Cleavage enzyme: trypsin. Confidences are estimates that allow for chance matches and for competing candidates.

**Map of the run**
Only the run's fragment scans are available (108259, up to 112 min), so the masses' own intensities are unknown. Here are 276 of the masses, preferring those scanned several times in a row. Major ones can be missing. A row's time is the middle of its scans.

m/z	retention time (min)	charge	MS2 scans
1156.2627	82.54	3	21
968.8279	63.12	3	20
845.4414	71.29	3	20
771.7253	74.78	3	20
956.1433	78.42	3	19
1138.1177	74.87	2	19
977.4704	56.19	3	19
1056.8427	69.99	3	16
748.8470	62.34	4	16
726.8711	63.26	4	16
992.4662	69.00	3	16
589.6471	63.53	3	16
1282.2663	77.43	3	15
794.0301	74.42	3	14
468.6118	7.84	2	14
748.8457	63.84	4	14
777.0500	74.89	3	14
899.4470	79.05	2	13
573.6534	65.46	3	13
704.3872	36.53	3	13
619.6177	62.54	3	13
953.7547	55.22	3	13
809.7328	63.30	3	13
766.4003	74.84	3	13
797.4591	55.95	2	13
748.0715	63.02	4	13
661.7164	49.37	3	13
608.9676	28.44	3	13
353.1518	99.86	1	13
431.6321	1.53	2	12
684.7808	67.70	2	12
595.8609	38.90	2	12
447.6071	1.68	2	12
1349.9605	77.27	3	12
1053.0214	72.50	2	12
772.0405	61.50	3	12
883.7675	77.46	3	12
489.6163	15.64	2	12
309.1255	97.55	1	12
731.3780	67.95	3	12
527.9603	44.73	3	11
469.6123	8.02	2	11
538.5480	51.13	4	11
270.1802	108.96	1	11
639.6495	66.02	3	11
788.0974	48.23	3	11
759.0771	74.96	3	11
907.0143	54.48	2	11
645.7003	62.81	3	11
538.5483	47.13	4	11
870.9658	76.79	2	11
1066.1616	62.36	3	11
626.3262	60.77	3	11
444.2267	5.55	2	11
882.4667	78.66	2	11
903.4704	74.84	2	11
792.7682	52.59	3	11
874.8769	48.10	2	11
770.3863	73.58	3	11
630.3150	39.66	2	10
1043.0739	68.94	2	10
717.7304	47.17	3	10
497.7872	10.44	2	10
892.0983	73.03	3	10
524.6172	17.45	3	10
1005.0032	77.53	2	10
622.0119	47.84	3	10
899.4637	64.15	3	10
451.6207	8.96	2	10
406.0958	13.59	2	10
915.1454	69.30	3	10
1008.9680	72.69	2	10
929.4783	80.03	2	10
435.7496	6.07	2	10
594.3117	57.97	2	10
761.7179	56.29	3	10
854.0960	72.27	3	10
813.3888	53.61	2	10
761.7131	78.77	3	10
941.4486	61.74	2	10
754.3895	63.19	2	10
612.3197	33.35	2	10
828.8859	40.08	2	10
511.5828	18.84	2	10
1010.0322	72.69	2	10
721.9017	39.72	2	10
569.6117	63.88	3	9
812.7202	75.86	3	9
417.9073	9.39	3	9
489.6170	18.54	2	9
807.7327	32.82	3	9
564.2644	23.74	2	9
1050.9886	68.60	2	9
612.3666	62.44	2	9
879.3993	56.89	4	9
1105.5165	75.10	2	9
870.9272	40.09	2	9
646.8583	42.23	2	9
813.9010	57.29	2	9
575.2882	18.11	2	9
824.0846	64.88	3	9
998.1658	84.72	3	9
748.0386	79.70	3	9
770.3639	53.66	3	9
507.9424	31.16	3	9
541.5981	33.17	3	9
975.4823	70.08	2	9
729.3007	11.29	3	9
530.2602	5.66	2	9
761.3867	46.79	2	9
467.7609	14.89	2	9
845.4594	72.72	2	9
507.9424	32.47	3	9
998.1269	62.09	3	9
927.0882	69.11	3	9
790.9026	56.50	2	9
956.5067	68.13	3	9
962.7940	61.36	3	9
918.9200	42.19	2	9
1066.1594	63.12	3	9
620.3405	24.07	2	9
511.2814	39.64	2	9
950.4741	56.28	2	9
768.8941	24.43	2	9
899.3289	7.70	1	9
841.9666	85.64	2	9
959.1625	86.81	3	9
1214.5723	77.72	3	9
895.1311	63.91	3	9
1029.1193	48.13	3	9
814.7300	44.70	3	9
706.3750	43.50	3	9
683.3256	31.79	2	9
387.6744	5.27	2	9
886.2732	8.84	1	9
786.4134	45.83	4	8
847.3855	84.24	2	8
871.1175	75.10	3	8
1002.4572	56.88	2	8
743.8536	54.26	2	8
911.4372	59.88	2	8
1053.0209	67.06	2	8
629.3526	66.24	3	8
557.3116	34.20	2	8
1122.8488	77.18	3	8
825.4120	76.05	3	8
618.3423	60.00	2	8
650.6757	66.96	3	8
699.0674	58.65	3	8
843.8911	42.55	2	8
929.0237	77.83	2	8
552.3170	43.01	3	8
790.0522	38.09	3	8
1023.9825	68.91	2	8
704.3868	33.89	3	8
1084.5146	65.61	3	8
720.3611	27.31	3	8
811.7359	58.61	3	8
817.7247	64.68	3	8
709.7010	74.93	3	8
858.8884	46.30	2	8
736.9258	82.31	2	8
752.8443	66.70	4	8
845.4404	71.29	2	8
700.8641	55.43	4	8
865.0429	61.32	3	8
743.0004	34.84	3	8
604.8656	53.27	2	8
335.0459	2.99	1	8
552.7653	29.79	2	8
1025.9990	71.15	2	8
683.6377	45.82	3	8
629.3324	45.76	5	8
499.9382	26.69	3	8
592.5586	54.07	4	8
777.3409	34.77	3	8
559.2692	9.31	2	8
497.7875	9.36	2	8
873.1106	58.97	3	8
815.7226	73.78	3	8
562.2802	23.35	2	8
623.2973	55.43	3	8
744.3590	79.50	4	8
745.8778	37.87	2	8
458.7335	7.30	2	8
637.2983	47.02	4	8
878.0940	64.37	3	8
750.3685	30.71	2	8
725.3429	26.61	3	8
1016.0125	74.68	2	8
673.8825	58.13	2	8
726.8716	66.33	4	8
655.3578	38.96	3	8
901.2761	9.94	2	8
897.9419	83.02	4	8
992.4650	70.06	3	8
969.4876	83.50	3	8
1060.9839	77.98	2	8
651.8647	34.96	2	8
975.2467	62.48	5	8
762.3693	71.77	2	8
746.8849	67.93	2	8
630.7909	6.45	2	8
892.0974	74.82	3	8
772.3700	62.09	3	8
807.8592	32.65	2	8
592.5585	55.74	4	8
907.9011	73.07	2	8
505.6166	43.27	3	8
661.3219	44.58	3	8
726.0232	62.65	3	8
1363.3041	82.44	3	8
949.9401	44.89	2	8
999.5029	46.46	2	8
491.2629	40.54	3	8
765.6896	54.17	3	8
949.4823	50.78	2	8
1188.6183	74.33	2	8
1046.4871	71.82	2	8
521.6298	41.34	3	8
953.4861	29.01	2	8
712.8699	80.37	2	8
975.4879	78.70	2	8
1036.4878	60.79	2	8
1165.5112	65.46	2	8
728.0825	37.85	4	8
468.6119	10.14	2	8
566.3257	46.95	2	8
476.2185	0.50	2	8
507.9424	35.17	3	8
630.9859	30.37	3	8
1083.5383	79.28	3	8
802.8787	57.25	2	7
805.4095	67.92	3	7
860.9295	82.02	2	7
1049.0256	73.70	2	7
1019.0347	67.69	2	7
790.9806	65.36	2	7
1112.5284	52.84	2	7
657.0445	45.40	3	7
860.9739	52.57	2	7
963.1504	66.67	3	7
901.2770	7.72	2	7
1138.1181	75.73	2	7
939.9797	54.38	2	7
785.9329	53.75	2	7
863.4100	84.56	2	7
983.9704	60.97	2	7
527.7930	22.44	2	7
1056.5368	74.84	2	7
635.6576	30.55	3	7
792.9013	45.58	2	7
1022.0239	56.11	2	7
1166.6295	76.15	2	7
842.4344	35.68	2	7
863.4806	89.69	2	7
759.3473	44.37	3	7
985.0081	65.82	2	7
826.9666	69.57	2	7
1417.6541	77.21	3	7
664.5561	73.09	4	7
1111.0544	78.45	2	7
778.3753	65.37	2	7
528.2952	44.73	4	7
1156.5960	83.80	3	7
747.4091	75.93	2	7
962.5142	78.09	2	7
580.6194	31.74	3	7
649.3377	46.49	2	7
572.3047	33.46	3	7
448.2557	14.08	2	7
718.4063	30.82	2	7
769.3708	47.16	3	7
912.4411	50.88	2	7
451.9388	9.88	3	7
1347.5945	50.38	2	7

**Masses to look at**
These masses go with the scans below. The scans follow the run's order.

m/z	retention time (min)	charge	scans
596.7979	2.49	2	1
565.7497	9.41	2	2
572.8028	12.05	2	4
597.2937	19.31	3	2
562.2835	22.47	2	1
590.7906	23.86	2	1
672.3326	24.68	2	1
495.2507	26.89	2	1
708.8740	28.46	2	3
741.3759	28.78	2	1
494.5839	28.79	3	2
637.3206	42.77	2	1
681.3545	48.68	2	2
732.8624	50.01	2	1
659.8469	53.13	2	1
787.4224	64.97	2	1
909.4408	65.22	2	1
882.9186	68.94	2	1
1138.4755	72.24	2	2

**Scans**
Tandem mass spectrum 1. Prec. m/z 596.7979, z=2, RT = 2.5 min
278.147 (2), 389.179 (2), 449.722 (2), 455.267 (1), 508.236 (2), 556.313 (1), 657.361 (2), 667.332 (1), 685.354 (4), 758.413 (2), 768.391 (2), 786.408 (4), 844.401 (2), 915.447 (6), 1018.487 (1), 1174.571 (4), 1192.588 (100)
Best match: RVGAATETEMK (0.99)
Peak annotations:
mz,ion
278.15,y2
508.24,y4
455.27,b5
556.31,b6
685.35,b7
786.41,b8
915.45,b9
389.18,y3-18
1018.49,y10-18
768.39,b8-18
657.36,a7
1192.59,prec

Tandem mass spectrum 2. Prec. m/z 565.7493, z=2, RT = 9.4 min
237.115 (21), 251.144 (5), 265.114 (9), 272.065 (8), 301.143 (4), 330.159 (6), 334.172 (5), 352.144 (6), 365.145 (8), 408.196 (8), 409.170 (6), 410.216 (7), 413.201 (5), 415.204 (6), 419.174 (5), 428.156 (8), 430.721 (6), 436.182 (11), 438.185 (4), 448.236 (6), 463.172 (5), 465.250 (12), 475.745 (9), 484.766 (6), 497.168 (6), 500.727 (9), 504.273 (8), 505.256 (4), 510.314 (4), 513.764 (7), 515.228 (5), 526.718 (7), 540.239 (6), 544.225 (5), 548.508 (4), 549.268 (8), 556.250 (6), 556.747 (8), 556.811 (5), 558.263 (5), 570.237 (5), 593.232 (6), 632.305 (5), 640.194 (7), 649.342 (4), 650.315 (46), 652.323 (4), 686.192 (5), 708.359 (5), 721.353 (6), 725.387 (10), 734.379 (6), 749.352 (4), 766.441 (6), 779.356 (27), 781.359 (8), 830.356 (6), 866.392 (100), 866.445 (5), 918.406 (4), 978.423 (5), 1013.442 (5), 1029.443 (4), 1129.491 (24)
Best match: TYSETLC(cam)EK (0.99)
Peak annotations:
mz,ion
436.18,y3
549.27,y4
650.32,y5
779.36,y6
866.39,y7
1029.44,y8
515.23,y8^2+
265.11,b2
352.14,b3
632.31,y5-18
463.17,b4-18
556.75,prec-18^2+

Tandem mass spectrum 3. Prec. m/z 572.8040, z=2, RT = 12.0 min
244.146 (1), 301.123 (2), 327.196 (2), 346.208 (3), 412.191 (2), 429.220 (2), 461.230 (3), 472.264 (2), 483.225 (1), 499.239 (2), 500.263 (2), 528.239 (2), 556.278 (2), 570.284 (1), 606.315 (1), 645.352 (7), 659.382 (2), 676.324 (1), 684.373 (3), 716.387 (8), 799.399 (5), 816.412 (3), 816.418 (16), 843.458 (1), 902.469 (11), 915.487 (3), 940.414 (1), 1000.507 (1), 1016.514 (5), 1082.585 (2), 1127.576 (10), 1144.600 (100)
Best match: KNWAAIDAGAK (0.99)
Peak annotations:
mz,ion
346.21,y4
461.23,y5
645.35,y7
716.39,y8
902.47,y9
1016.51,y10
429.22,b3
500.26,b4
684.37,b6
799.40,b7
412.19,b3-17
483.23,b4-17
472.26,a4
1144.60,prec

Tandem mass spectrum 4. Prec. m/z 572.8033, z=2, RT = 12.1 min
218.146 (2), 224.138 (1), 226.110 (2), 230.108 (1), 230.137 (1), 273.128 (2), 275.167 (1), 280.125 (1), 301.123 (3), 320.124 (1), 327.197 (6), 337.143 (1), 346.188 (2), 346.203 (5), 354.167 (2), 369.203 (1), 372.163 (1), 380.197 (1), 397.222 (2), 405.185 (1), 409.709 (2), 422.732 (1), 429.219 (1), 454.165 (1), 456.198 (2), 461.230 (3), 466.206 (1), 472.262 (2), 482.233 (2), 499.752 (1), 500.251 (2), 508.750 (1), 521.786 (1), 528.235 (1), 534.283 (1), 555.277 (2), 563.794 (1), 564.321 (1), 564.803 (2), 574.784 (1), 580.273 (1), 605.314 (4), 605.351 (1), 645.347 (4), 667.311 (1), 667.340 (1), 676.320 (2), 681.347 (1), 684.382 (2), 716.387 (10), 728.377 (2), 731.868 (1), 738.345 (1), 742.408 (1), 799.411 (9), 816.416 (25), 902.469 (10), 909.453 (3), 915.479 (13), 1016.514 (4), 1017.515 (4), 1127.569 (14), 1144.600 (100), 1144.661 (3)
The same precursor as scan 3 and at about the same time. Shared peaks include that scan's b6, b7, y4, y5, y7, y8, y9 and y10.
Best match: KNWAAIDAGAK (0.99)
Peak annotations:
mz,ion
218.15,y2
275.17,y3
346.20,y4
461.23,y5
645.35,y7
716.39,y8
902.47,y9
1016.51,y10
508.75,y10^2+
429.22,b3
684.38,b6
799.41,b7
499.75,b10^2+
500.25,y10-17^2+
667.34,b6-17
909.45,b9-18
563.79,prec-18^2+
1144.60,prec
372.16,internal-NWA
1017.52,y10 13C

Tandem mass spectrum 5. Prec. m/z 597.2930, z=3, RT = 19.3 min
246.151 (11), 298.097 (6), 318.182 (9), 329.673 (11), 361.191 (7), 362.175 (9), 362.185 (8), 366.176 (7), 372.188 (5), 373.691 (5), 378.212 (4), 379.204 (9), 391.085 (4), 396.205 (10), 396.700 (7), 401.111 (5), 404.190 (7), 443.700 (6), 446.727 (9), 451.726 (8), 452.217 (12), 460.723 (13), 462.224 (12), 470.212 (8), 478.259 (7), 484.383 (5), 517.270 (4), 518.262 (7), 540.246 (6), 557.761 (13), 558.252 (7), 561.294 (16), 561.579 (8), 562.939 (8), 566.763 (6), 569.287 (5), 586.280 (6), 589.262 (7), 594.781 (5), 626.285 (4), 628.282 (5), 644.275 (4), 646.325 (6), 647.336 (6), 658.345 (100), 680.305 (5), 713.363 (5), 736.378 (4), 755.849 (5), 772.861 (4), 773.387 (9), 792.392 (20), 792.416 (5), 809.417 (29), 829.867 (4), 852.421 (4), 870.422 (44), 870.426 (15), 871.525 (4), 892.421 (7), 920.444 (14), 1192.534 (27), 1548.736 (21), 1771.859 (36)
Best match: QLHVGQEQPDPVTDAR (0.99)
Peak annotations:
mz,ion
246.15,y2
462.22,y4
561.29,y5
658.35,y6
329.67,y6^2+
870.43,y8
628.28,y11^2+
1548.74,y14
379.20,b3
792.39,b7
396.70,b7^2+
920.44,b8
460.72,b8^2+
566.76,b10^2+
772.86,b14^2+
852.42,y8-18
361.19,b3-18
362.19,b3-17
518.26,b5-17
646.33,b6-17
451.73,b8-18^2+
452.22,b8-17^2+
557.76,b10-18^2+
558.25,b10-17^2+

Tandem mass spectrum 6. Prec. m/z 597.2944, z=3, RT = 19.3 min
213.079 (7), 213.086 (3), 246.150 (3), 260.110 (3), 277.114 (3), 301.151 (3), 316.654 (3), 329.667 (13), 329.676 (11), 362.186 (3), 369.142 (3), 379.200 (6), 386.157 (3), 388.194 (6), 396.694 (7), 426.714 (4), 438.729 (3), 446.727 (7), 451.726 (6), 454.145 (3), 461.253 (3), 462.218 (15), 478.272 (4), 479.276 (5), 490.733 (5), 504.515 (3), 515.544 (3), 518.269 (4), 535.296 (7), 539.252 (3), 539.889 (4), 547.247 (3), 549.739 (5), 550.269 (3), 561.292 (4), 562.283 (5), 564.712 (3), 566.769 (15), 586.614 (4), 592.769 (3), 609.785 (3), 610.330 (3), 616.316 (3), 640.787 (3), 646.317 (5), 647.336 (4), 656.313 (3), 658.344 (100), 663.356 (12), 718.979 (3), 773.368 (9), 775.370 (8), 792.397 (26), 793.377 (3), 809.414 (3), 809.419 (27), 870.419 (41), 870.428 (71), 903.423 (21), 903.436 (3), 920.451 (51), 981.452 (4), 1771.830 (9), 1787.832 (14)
The same precursor as scan 5 and at about the same time. Recurring here: that scan's b8, b10^2+, y2, y4, y5, y6, y6^2+ and y8.
Best match: QLHVGQEQPDPVTDAR (0.99)
Peak annotations:
mz,ion
246.15,y2
462.22,y4
561.29,y5
658.34,y6
329.68,y6^2+
773.37,y7
870.43,y8
379.20,b3
478.27,b4
535.30,b5
663.36,b6
792.40,b7
396.69,b7^2+
920.45,b8
566.77,b10^2+
426.71,y8-18^2+
981.45,y9-17
490.73,y9-18^2+
362.19,b3-17
461.25,b4-17
518.27,b5-17
646.32,b6-17
775.37,b7-17
388.19,b7-17^2+
903.44,b8-17
451.73,b8-18^2+
656.31,b12-17^2+
213.09,internal-PD

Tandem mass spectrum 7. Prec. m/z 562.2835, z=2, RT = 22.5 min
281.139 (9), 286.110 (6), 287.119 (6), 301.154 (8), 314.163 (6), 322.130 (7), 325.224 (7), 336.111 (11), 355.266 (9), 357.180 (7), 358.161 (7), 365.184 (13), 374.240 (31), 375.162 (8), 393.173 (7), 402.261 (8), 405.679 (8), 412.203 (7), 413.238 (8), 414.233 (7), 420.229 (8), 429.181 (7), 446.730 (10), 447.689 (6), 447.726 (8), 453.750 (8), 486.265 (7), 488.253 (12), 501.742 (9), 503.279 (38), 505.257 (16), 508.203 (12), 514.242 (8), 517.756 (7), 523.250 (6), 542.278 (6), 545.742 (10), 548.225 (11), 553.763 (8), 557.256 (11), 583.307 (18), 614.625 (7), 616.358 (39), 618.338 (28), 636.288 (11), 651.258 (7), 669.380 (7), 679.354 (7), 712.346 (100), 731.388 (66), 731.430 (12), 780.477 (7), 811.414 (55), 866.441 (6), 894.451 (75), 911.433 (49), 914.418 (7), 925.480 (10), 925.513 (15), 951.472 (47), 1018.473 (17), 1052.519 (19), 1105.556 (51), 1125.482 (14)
Best match: ATGYDLEGVAK (0.99)
Peak annotations:
mz,ion
374.24,y4
503.28,y5
616.36,y6
731.39,y7
894.45,y8
447.73,y8^2+
951.47,y9
1052.52,y10
393.17,b4
508.20,b5
517.76,y10-18^2+
375.16,b4-18
553.76,prec-17^2+
358.16,internal-DLE

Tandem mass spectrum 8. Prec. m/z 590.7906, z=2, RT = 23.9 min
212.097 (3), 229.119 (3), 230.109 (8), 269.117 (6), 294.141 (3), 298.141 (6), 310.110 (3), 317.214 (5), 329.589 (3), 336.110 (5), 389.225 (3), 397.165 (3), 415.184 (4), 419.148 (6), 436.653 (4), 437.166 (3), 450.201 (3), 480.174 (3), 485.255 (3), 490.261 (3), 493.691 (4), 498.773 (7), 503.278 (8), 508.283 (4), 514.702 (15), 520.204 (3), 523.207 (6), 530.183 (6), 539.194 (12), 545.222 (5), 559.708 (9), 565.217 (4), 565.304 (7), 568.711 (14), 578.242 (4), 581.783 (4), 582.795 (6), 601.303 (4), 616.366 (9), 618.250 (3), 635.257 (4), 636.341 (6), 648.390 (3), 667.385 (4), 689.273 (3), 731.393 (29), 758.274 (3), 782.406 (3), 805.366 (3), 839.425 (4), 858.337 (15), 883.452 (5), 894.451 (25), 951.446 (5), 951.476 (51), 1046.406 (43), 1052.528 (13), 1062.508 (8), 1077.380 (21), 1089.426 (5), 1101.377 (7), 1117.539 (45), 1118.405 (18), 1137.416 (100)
Relative to scan 7, this peptide measures about 57.01 Da heavier. Shared peaks include scan 7's y5, y6, y7, y8, y9 and y10. Shifted by that mass: scan 7's b5 to 565.22.
Best match: (cam)-ATGYDLEGVAK (0.85)
Peak annotations:
mz,ion
317.21,y3
503.28,y5
616.37,y6
731.39,y7
894.45,y8
951.48,y9
1052.53,y10
230.11,b2
450.20,b4
565.22,b5
581.78,prec-18^2+
415.18,internal-DLEG
437.17,internal-TGYD

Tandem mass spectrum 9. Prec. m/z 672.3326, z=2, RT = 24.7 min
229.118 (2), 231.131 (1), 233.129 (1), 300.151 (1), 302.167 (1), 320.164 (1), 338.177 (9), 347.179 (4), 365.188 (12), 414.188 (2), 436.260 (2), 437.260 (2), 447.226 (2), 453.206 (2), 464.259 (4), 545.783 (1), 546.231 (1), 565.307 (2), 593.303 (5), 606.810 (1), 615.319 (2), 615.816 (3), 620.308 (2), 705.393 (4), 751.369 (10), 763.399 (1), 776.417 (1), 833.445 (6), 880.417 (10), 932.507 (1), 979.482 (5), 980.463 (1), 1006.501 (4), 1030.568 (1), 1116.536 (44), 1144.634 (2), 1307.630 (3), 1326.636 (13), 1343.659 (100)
Best match: NIHVEGLQDYR (0.99)
Peak annotations:
mz,ion
338.18,y2
453.21,y3
751.37,y6
880.42,y7
979.48,y8
1116.54,y9
615.32,y10^2+
365.19,b3
464.26,b4
593.30,b5
763.40,b7
1006.50,b9
606.81,y10-17^2+
347.18,b3-18
447.23,b4-17
565.31,a5
1343.66,prec
229.12,internal-VE

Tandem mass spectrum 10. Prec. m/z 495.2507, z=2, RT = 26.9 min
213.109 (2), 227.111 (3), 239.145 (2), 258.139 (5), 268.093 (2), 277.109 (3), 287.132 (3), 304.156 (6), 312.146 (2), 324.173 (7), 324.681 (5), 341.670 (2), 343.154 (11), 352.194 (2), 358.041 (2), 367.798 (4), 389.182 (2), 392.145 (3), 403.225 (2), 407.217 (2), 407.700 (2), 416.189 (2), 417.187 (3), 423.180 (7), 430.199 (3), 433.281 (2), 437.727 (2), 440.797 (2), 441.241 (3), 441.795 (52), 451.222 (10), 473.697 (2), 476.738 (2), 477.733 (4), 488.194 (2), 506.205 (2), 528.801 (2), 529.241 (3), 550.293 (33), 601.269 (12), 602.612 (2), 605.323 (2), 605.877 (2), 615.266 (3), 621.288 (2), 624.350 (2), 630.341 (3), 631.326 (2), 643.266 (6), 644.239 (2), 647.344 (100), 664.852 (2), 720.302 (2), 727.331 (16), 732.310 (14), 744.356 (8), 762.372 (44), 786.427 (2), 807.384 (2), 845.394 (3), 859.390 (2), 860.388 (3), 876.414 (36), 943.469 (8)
Best match: LNDPVFER (0.99)
Peak annotations:
mz,ion
304.16,y2
451.22,y3
550.29,y4
647.34,y5
324.17,y5^2+
762.37,y6
876.41,y7
343.15,b3
287.13,y2-17
744.36,y6-18
859.39,y7-17
430.20,y7-17^2+
423.18,b4-17

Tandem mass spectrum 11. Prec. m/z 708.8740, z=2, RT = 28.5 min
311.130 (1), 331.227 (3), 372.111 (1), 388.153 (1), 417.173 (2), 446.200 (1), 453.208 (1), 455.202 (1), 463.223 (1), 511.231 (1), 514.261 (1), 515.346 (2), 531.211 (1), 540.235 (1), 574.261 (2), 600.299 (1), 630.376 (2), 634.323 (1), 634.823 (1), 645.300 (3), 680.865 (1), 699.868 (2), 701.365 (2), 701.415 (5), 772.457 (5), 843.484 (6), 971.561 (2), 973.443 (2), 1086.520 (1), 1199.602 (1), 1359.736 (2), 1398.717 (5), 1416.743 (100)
Best match: unassigned

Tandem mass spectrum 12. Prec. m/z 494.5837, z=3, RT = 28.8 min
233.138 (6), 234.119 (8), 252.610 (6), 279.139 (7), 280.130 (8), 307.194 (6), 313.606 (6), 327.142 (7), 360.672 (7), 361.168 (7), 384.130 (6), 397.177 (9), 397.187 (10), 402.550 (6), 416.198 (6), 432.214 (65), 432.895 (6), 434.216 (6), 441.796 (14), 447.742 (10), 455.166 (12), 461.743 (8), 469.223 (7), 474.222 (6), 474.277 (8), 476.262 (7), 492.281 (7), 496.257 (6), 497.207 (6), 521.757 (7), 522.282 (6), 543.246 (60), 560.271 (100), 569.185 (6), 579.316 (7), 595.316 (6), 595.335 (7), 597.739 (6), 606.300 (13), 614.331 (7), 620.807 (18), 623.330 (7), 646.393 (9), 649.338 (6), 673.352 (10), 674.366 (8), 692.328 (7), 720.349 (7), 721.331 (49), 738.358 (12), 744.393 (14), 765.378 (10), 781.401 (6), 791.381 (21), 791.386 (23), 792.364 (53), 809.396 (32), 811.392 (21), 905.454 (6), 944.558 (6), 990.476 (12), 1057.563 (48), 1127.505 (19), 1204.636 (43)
Best match: QIIHMDAIQAEGR (0.99)
Peak annotations:
mz,ion
432.21,y4
560.27,y5
673.35,y6
744.39,y7
990.48,y9
1127.51,y10
620.81,y11^2+
492.28,b4
623.33,b5
738.36,b6
809.40,b7
461.74,b8^2+
543.25,y5-17
474.28,b4-18
606.30,b5-17
720.35,b6-18
721.33,b6-17
360.67,b6-18^2+
361.17,b6-17^2+
791.39,b7-18
792.36,b7-17
905.45,b8-17
595.34,a5
781.40,a7
384.13,internal-HMD
455.17,internal-HMDA

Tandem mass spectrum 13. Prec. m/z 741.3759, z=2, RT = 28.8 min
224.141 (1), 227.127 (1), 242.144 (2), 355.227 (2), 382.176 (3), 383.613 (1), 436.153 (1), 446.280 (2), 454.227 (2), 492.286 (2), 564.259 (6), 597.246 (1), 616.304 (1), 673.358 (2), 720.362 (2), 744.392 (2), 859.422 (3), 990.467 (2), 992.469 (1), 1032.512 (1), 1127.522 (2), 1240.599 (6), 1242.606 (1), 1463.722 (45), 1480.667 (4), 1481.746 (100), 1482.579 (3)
Same neutral mass as scan 12, at another charge and at about the same time. Shared peaks include that scan's b4, y6, y7, y9 and y10.
Best match: QIIHMDAIQAEGR (0.99)
Peak annotations:
mz,ion
673.36,y6
744.39,y7
859.42,y8
990.47,y9
1127.52,y10
564.26,y10^2+
1240.60,y11
242.14,b2
355.23,b3
492.29,b4
224.14,b2-18
720.36,b6-18
1032.51,b9-18
1481.75,prec

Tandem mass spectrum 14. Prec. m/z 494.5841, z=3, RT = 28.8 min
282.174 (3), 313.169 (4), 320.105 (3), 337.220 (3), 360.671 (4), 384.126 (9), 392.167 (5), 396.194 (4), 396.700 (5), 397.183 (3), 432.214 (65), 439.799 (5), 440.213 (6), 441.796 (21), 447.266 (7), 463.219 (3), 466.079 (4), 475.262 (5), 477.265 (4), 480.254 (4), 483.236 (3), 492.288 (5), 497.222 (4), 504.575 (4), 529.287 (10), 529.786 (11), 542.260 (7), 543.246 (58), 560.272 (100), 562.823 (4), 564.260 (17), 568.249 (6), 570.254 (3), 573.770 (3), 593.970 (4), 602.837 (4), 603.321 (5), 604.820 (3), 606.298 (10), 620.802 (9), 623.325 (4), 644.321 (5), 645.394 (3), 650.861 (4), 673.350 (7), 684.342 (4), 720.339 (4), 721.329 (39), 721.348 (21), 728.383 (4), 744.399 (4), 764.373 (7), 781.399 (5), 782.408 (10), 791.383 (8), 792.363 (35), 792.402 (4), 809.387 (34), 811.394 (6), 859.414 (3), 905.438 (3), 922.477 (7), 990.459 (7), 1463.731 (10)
Same precursor as scan 12 and at about the same time. The peaks in common include that scan's b5, b7, y4, y5, y6, y7, y9 and y11^2+.
Best match: QIIHMDAIQAEGR (0.99)
Peak annotations:
mz,ion
432.21,y4
560.27,y5
673.35,y6
744.40,y7
859.41,y8
990.46,y9
564.26,y10^2+
620.80,y11^2+
492.29,b4
623.33,b5
809.39,b7
922.48,b8
542.26,y5-18
543.25,y5-17
337.22,b3-18
475.26,b4-17
606.30,b5-17
720.34,b6-18
721.33,b6-17
360.67,b6-18^2+
791.38,b7-18
792.36,b7-17
396.19,b7-18^2+
905.44,b8-17
781.40,a7

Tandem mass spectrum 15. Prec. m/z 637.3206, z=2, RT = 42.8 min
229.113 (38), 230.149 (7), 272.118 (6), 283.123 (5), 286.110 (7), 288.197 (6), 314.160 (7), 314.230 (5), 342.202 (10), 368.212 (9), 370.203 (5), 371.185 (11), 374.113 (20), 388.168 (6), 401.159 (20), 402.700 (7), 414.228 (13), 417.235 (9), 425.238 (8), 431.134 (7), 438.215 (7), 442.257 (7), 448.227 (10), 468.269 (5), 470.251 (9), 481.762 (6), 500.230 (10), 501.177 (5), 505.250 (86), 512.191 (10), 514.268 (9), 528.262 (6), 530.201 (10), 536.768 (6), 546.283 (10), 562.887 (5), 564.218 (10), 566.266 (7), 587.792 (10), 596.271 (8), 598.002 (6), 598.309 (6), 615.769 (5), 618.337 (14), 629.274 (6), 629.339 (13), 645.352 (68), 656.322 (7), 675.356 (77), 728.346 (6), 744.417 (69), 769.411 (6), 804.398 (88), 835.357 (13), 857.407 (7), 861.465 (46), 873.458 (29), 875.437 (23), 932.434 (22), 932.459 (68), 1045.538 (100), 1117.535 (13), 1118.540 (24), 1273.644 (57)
Best match: VELGAEGIGLC(cam)R (0.90)
Peak annotations:
mz,ion
448.23,y3
505.25,y4
618.34,y5
675.36,y6
804.40,y7
402.70,y7^2+
875.44,y8
438.22,y8^2+
932.46,y9
1045.54,y10
587.79,y11^2+
229.11,b2
342.20,b3
470.25,b5
656.32,b7
769.41,b8
514.27,y10-18^2+
1273.64,prec

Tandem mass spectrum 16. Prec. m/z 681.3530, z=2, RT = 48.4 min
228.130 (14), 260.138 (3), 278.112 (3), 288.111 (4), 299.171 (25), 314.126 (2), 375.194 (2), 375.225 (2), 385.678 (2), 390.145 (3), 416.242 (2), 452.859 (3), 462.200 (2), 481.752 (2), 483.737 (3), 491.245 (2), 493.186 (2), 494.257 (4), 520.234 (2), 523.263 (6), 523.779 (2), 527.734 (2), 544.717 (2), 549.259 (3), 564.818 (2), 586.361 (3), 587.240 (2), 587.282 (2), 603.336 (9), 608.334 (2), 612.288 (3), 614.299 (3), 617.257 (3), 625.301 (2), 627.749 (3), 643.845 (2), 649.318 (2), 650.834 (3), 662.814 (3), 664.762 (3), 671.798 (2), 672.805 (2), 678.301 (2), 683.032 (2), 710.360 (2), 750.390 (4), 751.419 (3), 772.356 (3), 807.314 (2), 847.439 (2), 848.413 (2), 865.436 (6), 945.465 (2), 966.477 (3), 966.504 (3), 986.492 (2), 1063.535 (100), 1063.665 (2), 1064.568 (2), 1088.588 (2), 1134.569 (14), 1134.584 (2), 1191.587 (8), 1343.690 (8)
Best match: (cam)-LGAPTDFEVTVR (0.85)
Peak annotations:
mz,ion
375.23,y3
603.34,y5
865.44,y7
966.48,y8
483.74,y8^2+
1063.54,y9
1134.58,y10
1191.59,y11
228.13,b2
299.17,b3
612.29,b6
847.44,y7-18
848.41,y7-17
523.26,y9-18^2+
587.28,y11-18^2+
493.19,internal-TDFE

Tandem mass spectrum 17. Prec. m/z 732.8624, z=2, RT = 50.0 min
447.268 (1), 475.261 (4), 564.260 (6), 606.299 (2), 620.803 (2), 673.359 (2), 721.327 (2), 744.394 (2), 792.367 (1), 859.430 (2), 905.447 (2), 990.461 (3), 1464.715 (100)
Against scan 12, the neutral mass is about 17.02 Da lighter. Recurring here: that scan's y6, y7, y9 and y11^2+. Shifted by that mass: scan 12's b4 to 475.26, b5 to 606.30, b6 to 721.33, b7 to 792.37.
Best match: (pyro)-QIIHMDAIQAEGR (0.99)
Peak annotations:
mz,ion
673.36,y6
744.39,y7
859.43,y8
990.46,y9
564.26,y10^2+
620.80,y11^2+
475.26,b4
606.30,b5
721.33,b6
792.37,b7
905.45,b8
447.27,a4
1464.72,prec

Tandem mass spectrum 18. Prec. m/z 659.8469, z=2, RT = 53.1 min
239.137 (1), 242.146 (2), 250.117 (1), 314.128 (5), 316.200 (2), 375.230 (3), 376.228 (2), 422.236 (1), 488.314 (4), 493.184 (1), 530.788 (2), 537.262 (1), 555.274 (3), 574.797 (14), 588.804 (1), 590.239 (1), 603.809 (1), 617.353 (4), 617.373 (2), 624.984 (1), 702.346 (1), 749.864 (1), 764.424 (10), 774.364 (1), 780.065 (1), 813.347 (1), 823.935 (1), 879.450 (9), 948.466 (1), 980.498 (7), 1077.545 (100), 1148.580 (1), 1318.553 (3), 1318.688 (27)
Best match: LGAPTDFE(me)VTVR (0.50); alternatively LGAPTDFEVTVR(me) (0.30)
Too few site-determining ions to place the modification firmly.
Peak annotations, taking the likeliest candidate:
mz,ion
375.23,y3
617.35,y5
764.42,y6
879.45,y7
980.50,y8
1077.55,y9
1148.58,y10
574.80,y10^2+
242.15,b3
555.27,b6
702.35,b7
422.24,b5-18
537.26,b6-18
1318.69,prec

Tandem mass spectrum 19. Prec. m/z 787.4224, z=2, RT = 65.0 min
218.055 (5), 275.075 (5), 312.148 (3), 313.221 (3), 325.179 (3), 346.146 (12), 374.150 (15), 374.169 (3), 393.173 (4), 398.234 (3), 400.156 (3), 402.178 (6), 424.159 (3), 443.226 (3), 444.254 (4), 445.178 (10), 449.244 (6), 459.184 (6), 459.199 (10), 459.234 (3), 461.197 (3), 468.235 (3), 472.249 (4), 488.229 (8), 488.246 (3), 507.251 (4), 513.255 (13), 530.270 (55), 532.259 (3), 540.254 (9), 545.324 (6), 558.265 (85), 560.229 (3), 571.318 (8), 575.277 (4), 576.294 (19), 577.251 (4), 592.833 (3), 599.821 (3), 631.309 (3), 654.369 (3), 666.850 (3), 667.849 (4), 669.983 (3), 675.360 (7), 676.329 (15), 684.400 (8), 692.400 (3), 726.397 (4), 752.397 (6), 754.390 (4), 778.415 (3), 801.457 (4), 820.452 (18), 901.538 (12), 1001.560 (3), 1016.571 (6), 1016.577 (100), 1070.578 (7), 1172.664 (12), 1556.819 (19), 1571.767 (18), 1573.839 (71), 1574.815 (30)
Best match: ALGC(cam)GVPVGAFVLGEK (0.90)
Peak annotations:
mz,ion
545.32,y5
692.40,y6
820.45,y8
1016.58,y10
1172.66,y12
666.85,y13^2+
402.18,b4
459.20,b5
558.27,b6
754.39,b8
675.36,y6-17
540.25,b6-18
530.27,a6
726.40,a8
778.42,prec-18^2+
1573.84,prec
374.15,internal-GC(cam)GV
571.32,internal-PVGAFV

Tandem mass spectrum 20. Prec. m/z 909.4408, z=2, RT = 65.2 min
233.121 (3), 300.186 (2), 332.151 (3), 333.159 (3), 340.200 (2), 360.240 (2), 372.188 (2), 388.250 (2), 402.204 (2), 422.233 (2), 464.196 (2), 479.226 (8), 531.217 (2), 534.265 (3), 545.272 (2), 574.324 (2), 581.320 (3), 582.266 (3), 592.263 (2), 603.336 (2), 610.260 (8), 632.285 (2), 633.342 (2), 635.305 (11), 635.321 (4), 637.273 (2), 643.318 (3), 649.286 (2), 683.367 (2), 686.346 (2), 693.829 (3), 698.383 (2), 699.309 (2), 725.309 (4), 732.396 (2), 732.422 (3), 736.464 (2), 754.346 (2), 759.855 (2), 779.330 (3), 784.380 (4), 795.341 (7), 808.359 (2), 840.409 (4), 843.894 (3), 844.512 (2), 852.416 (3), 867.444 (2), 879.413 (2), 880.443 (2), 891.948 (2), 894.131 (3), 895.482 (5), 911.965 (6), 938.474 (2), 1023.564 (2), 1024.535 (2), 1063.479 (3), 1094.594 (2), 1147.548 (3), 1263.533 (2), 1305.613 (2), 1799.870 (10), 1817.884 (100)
Best match: SPFFMNAGAYVTGSQLK (0.90)
Peak annotations:
mz,ion
388.25,y3
633.34,y6
732.42,y7
895.48,y8
1023.56,y10
1094.59,y11
479.23,b4
610.26,b5
795.34,b7
592.26,b5-18
582.27,a5
1817.88,prec

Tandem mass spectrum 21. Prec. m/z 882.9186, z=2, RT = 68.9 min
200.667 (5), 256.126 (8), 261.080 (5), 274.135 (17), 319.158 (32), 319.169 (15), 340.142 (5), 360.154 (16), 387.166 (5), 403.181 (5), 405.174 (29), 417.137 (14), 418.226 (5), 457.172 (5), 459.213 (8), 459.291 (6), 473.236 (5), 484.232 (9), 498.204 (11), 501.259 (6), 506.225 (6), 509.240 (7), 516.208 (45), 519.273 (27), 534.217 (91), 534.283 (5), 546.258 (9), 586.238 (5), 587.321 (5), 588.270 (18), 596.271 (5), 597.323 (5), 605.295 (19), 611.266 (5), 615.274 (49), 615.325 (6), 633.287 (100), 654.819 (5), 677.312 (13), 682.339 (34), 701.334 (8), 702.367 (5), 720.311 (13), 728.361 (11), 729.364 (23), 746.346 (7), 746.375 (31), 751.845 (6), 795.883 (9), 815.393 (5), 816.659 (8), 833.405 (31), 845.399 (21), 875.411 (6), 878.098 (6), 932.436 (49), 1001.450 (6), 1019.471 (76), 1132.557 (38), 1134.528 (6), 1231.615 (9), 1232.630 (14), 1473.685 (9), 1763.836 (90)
Best match: unassigned

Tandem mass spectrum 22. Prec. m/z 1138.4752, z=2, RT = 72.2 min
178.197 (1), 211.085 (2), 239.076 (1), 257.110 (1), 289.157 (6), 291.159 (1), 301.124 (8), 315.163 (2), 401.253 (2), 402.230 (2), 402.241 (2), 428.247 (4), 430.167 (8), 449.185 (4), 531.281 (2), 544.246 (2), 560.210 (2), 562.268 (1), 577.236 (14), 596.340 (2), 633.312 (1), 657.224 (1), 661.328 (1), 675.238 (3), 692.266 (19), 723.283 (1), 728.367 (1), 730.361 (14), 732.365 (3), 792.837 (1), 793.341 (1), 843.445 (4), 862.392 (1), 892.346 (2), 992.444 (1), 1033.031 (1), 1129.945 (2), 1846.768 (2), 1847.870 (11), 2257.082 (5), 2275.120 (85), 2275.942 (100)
Best match: NWEFDPYEGFESDEEIGGR (0.90)
Peak annotations:
mz,ion
289.16,y3
402.24,y4
531.28,y5
862.39,y8
792.84,y14^2+
1846.77,y16
301.12,b2
430.17,b3
577.24,b4
692.27,b5
560.21,b4-17
675.24,b5-17
1129.95,prec-17^2+
793.34,y14^2+ 13C

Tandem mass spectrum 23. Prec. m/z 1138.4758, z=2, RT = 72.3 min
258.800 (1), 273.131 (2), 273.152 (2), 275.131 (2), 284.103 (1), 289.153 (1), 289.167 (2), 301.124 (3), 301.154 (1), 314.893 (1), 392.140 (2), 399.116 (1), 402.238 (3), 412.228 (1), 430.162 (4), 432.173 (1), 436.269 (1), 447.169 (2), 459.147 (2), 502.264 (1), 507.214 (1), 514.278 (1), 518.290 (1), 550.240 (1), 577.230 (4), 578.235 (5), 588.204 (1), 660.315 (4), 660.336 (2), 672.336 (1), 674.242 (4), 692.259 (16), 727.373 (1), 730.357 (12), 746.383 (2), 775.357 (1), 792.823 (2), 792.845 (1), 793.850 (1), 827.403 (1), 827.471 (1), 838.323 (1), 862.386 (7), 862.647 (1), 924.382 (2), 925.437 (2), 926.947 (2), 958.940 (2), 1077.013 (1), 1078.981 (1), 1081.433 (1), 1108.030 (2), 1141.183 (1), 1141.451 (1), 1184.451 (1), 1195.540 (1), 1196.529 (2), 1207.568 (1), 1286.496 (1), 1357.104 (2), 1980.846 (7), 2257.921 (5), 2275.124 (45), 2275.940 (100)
Same precursor as scan 22 and at about the same time. Recurring here: that scan's b2, b4, b5, y8 and y14^2+.
Best match: NWEFDPYEGFESDEEIGGR (0.90)
Peak annotations:
mz,ion
289.17,y3
660.34,y6
775.36,y7
862.39,y8
1195.54,y11
792.85,y14^2+
301.12,b2
577.23,b4
692.26,b5
1081.43,b8
284.10,b2-17
273.13,a2
2275.94,prec

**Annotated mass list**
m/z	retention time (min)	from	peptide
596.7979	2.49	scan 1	RVGAATETEMK
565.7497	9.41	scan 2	TYSETLC(cam)EK
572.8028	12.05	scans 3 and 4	KNWAAIDAGAK
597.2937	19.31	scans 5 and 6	QLHVGQEQPDPVTDAR
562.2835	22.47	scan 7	ATGYDLEGVAK
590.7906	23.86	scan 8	(cam)-ATGYDLEGVAK
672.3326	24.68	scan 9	NIHVEGLQDYR
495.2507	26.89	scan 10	LNDPVFER
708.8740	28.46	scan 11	unknown
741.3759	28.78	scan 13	QIIHMDAIQAEGR
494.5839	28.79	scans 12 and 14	QIIHMDAIQAEGR
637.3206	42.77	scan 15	VELGAEGIGLC(cam)R
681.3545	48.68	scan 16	(cam)-LGAPTDFEVTVR
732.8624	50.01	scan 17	(pyro)-QIIHMDAIQAEGR
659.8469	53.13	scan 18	LGAPTDFE(me)VTVR (uncertain)
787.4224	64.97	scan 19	ALGC(cam)GVPVGAFVLGEK
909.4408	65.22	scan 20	SPFFMNAGAYVTGSQLK
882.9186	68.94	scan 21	unknown
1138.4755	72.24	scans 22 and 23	NWEFDPYEGFESDEEIGGR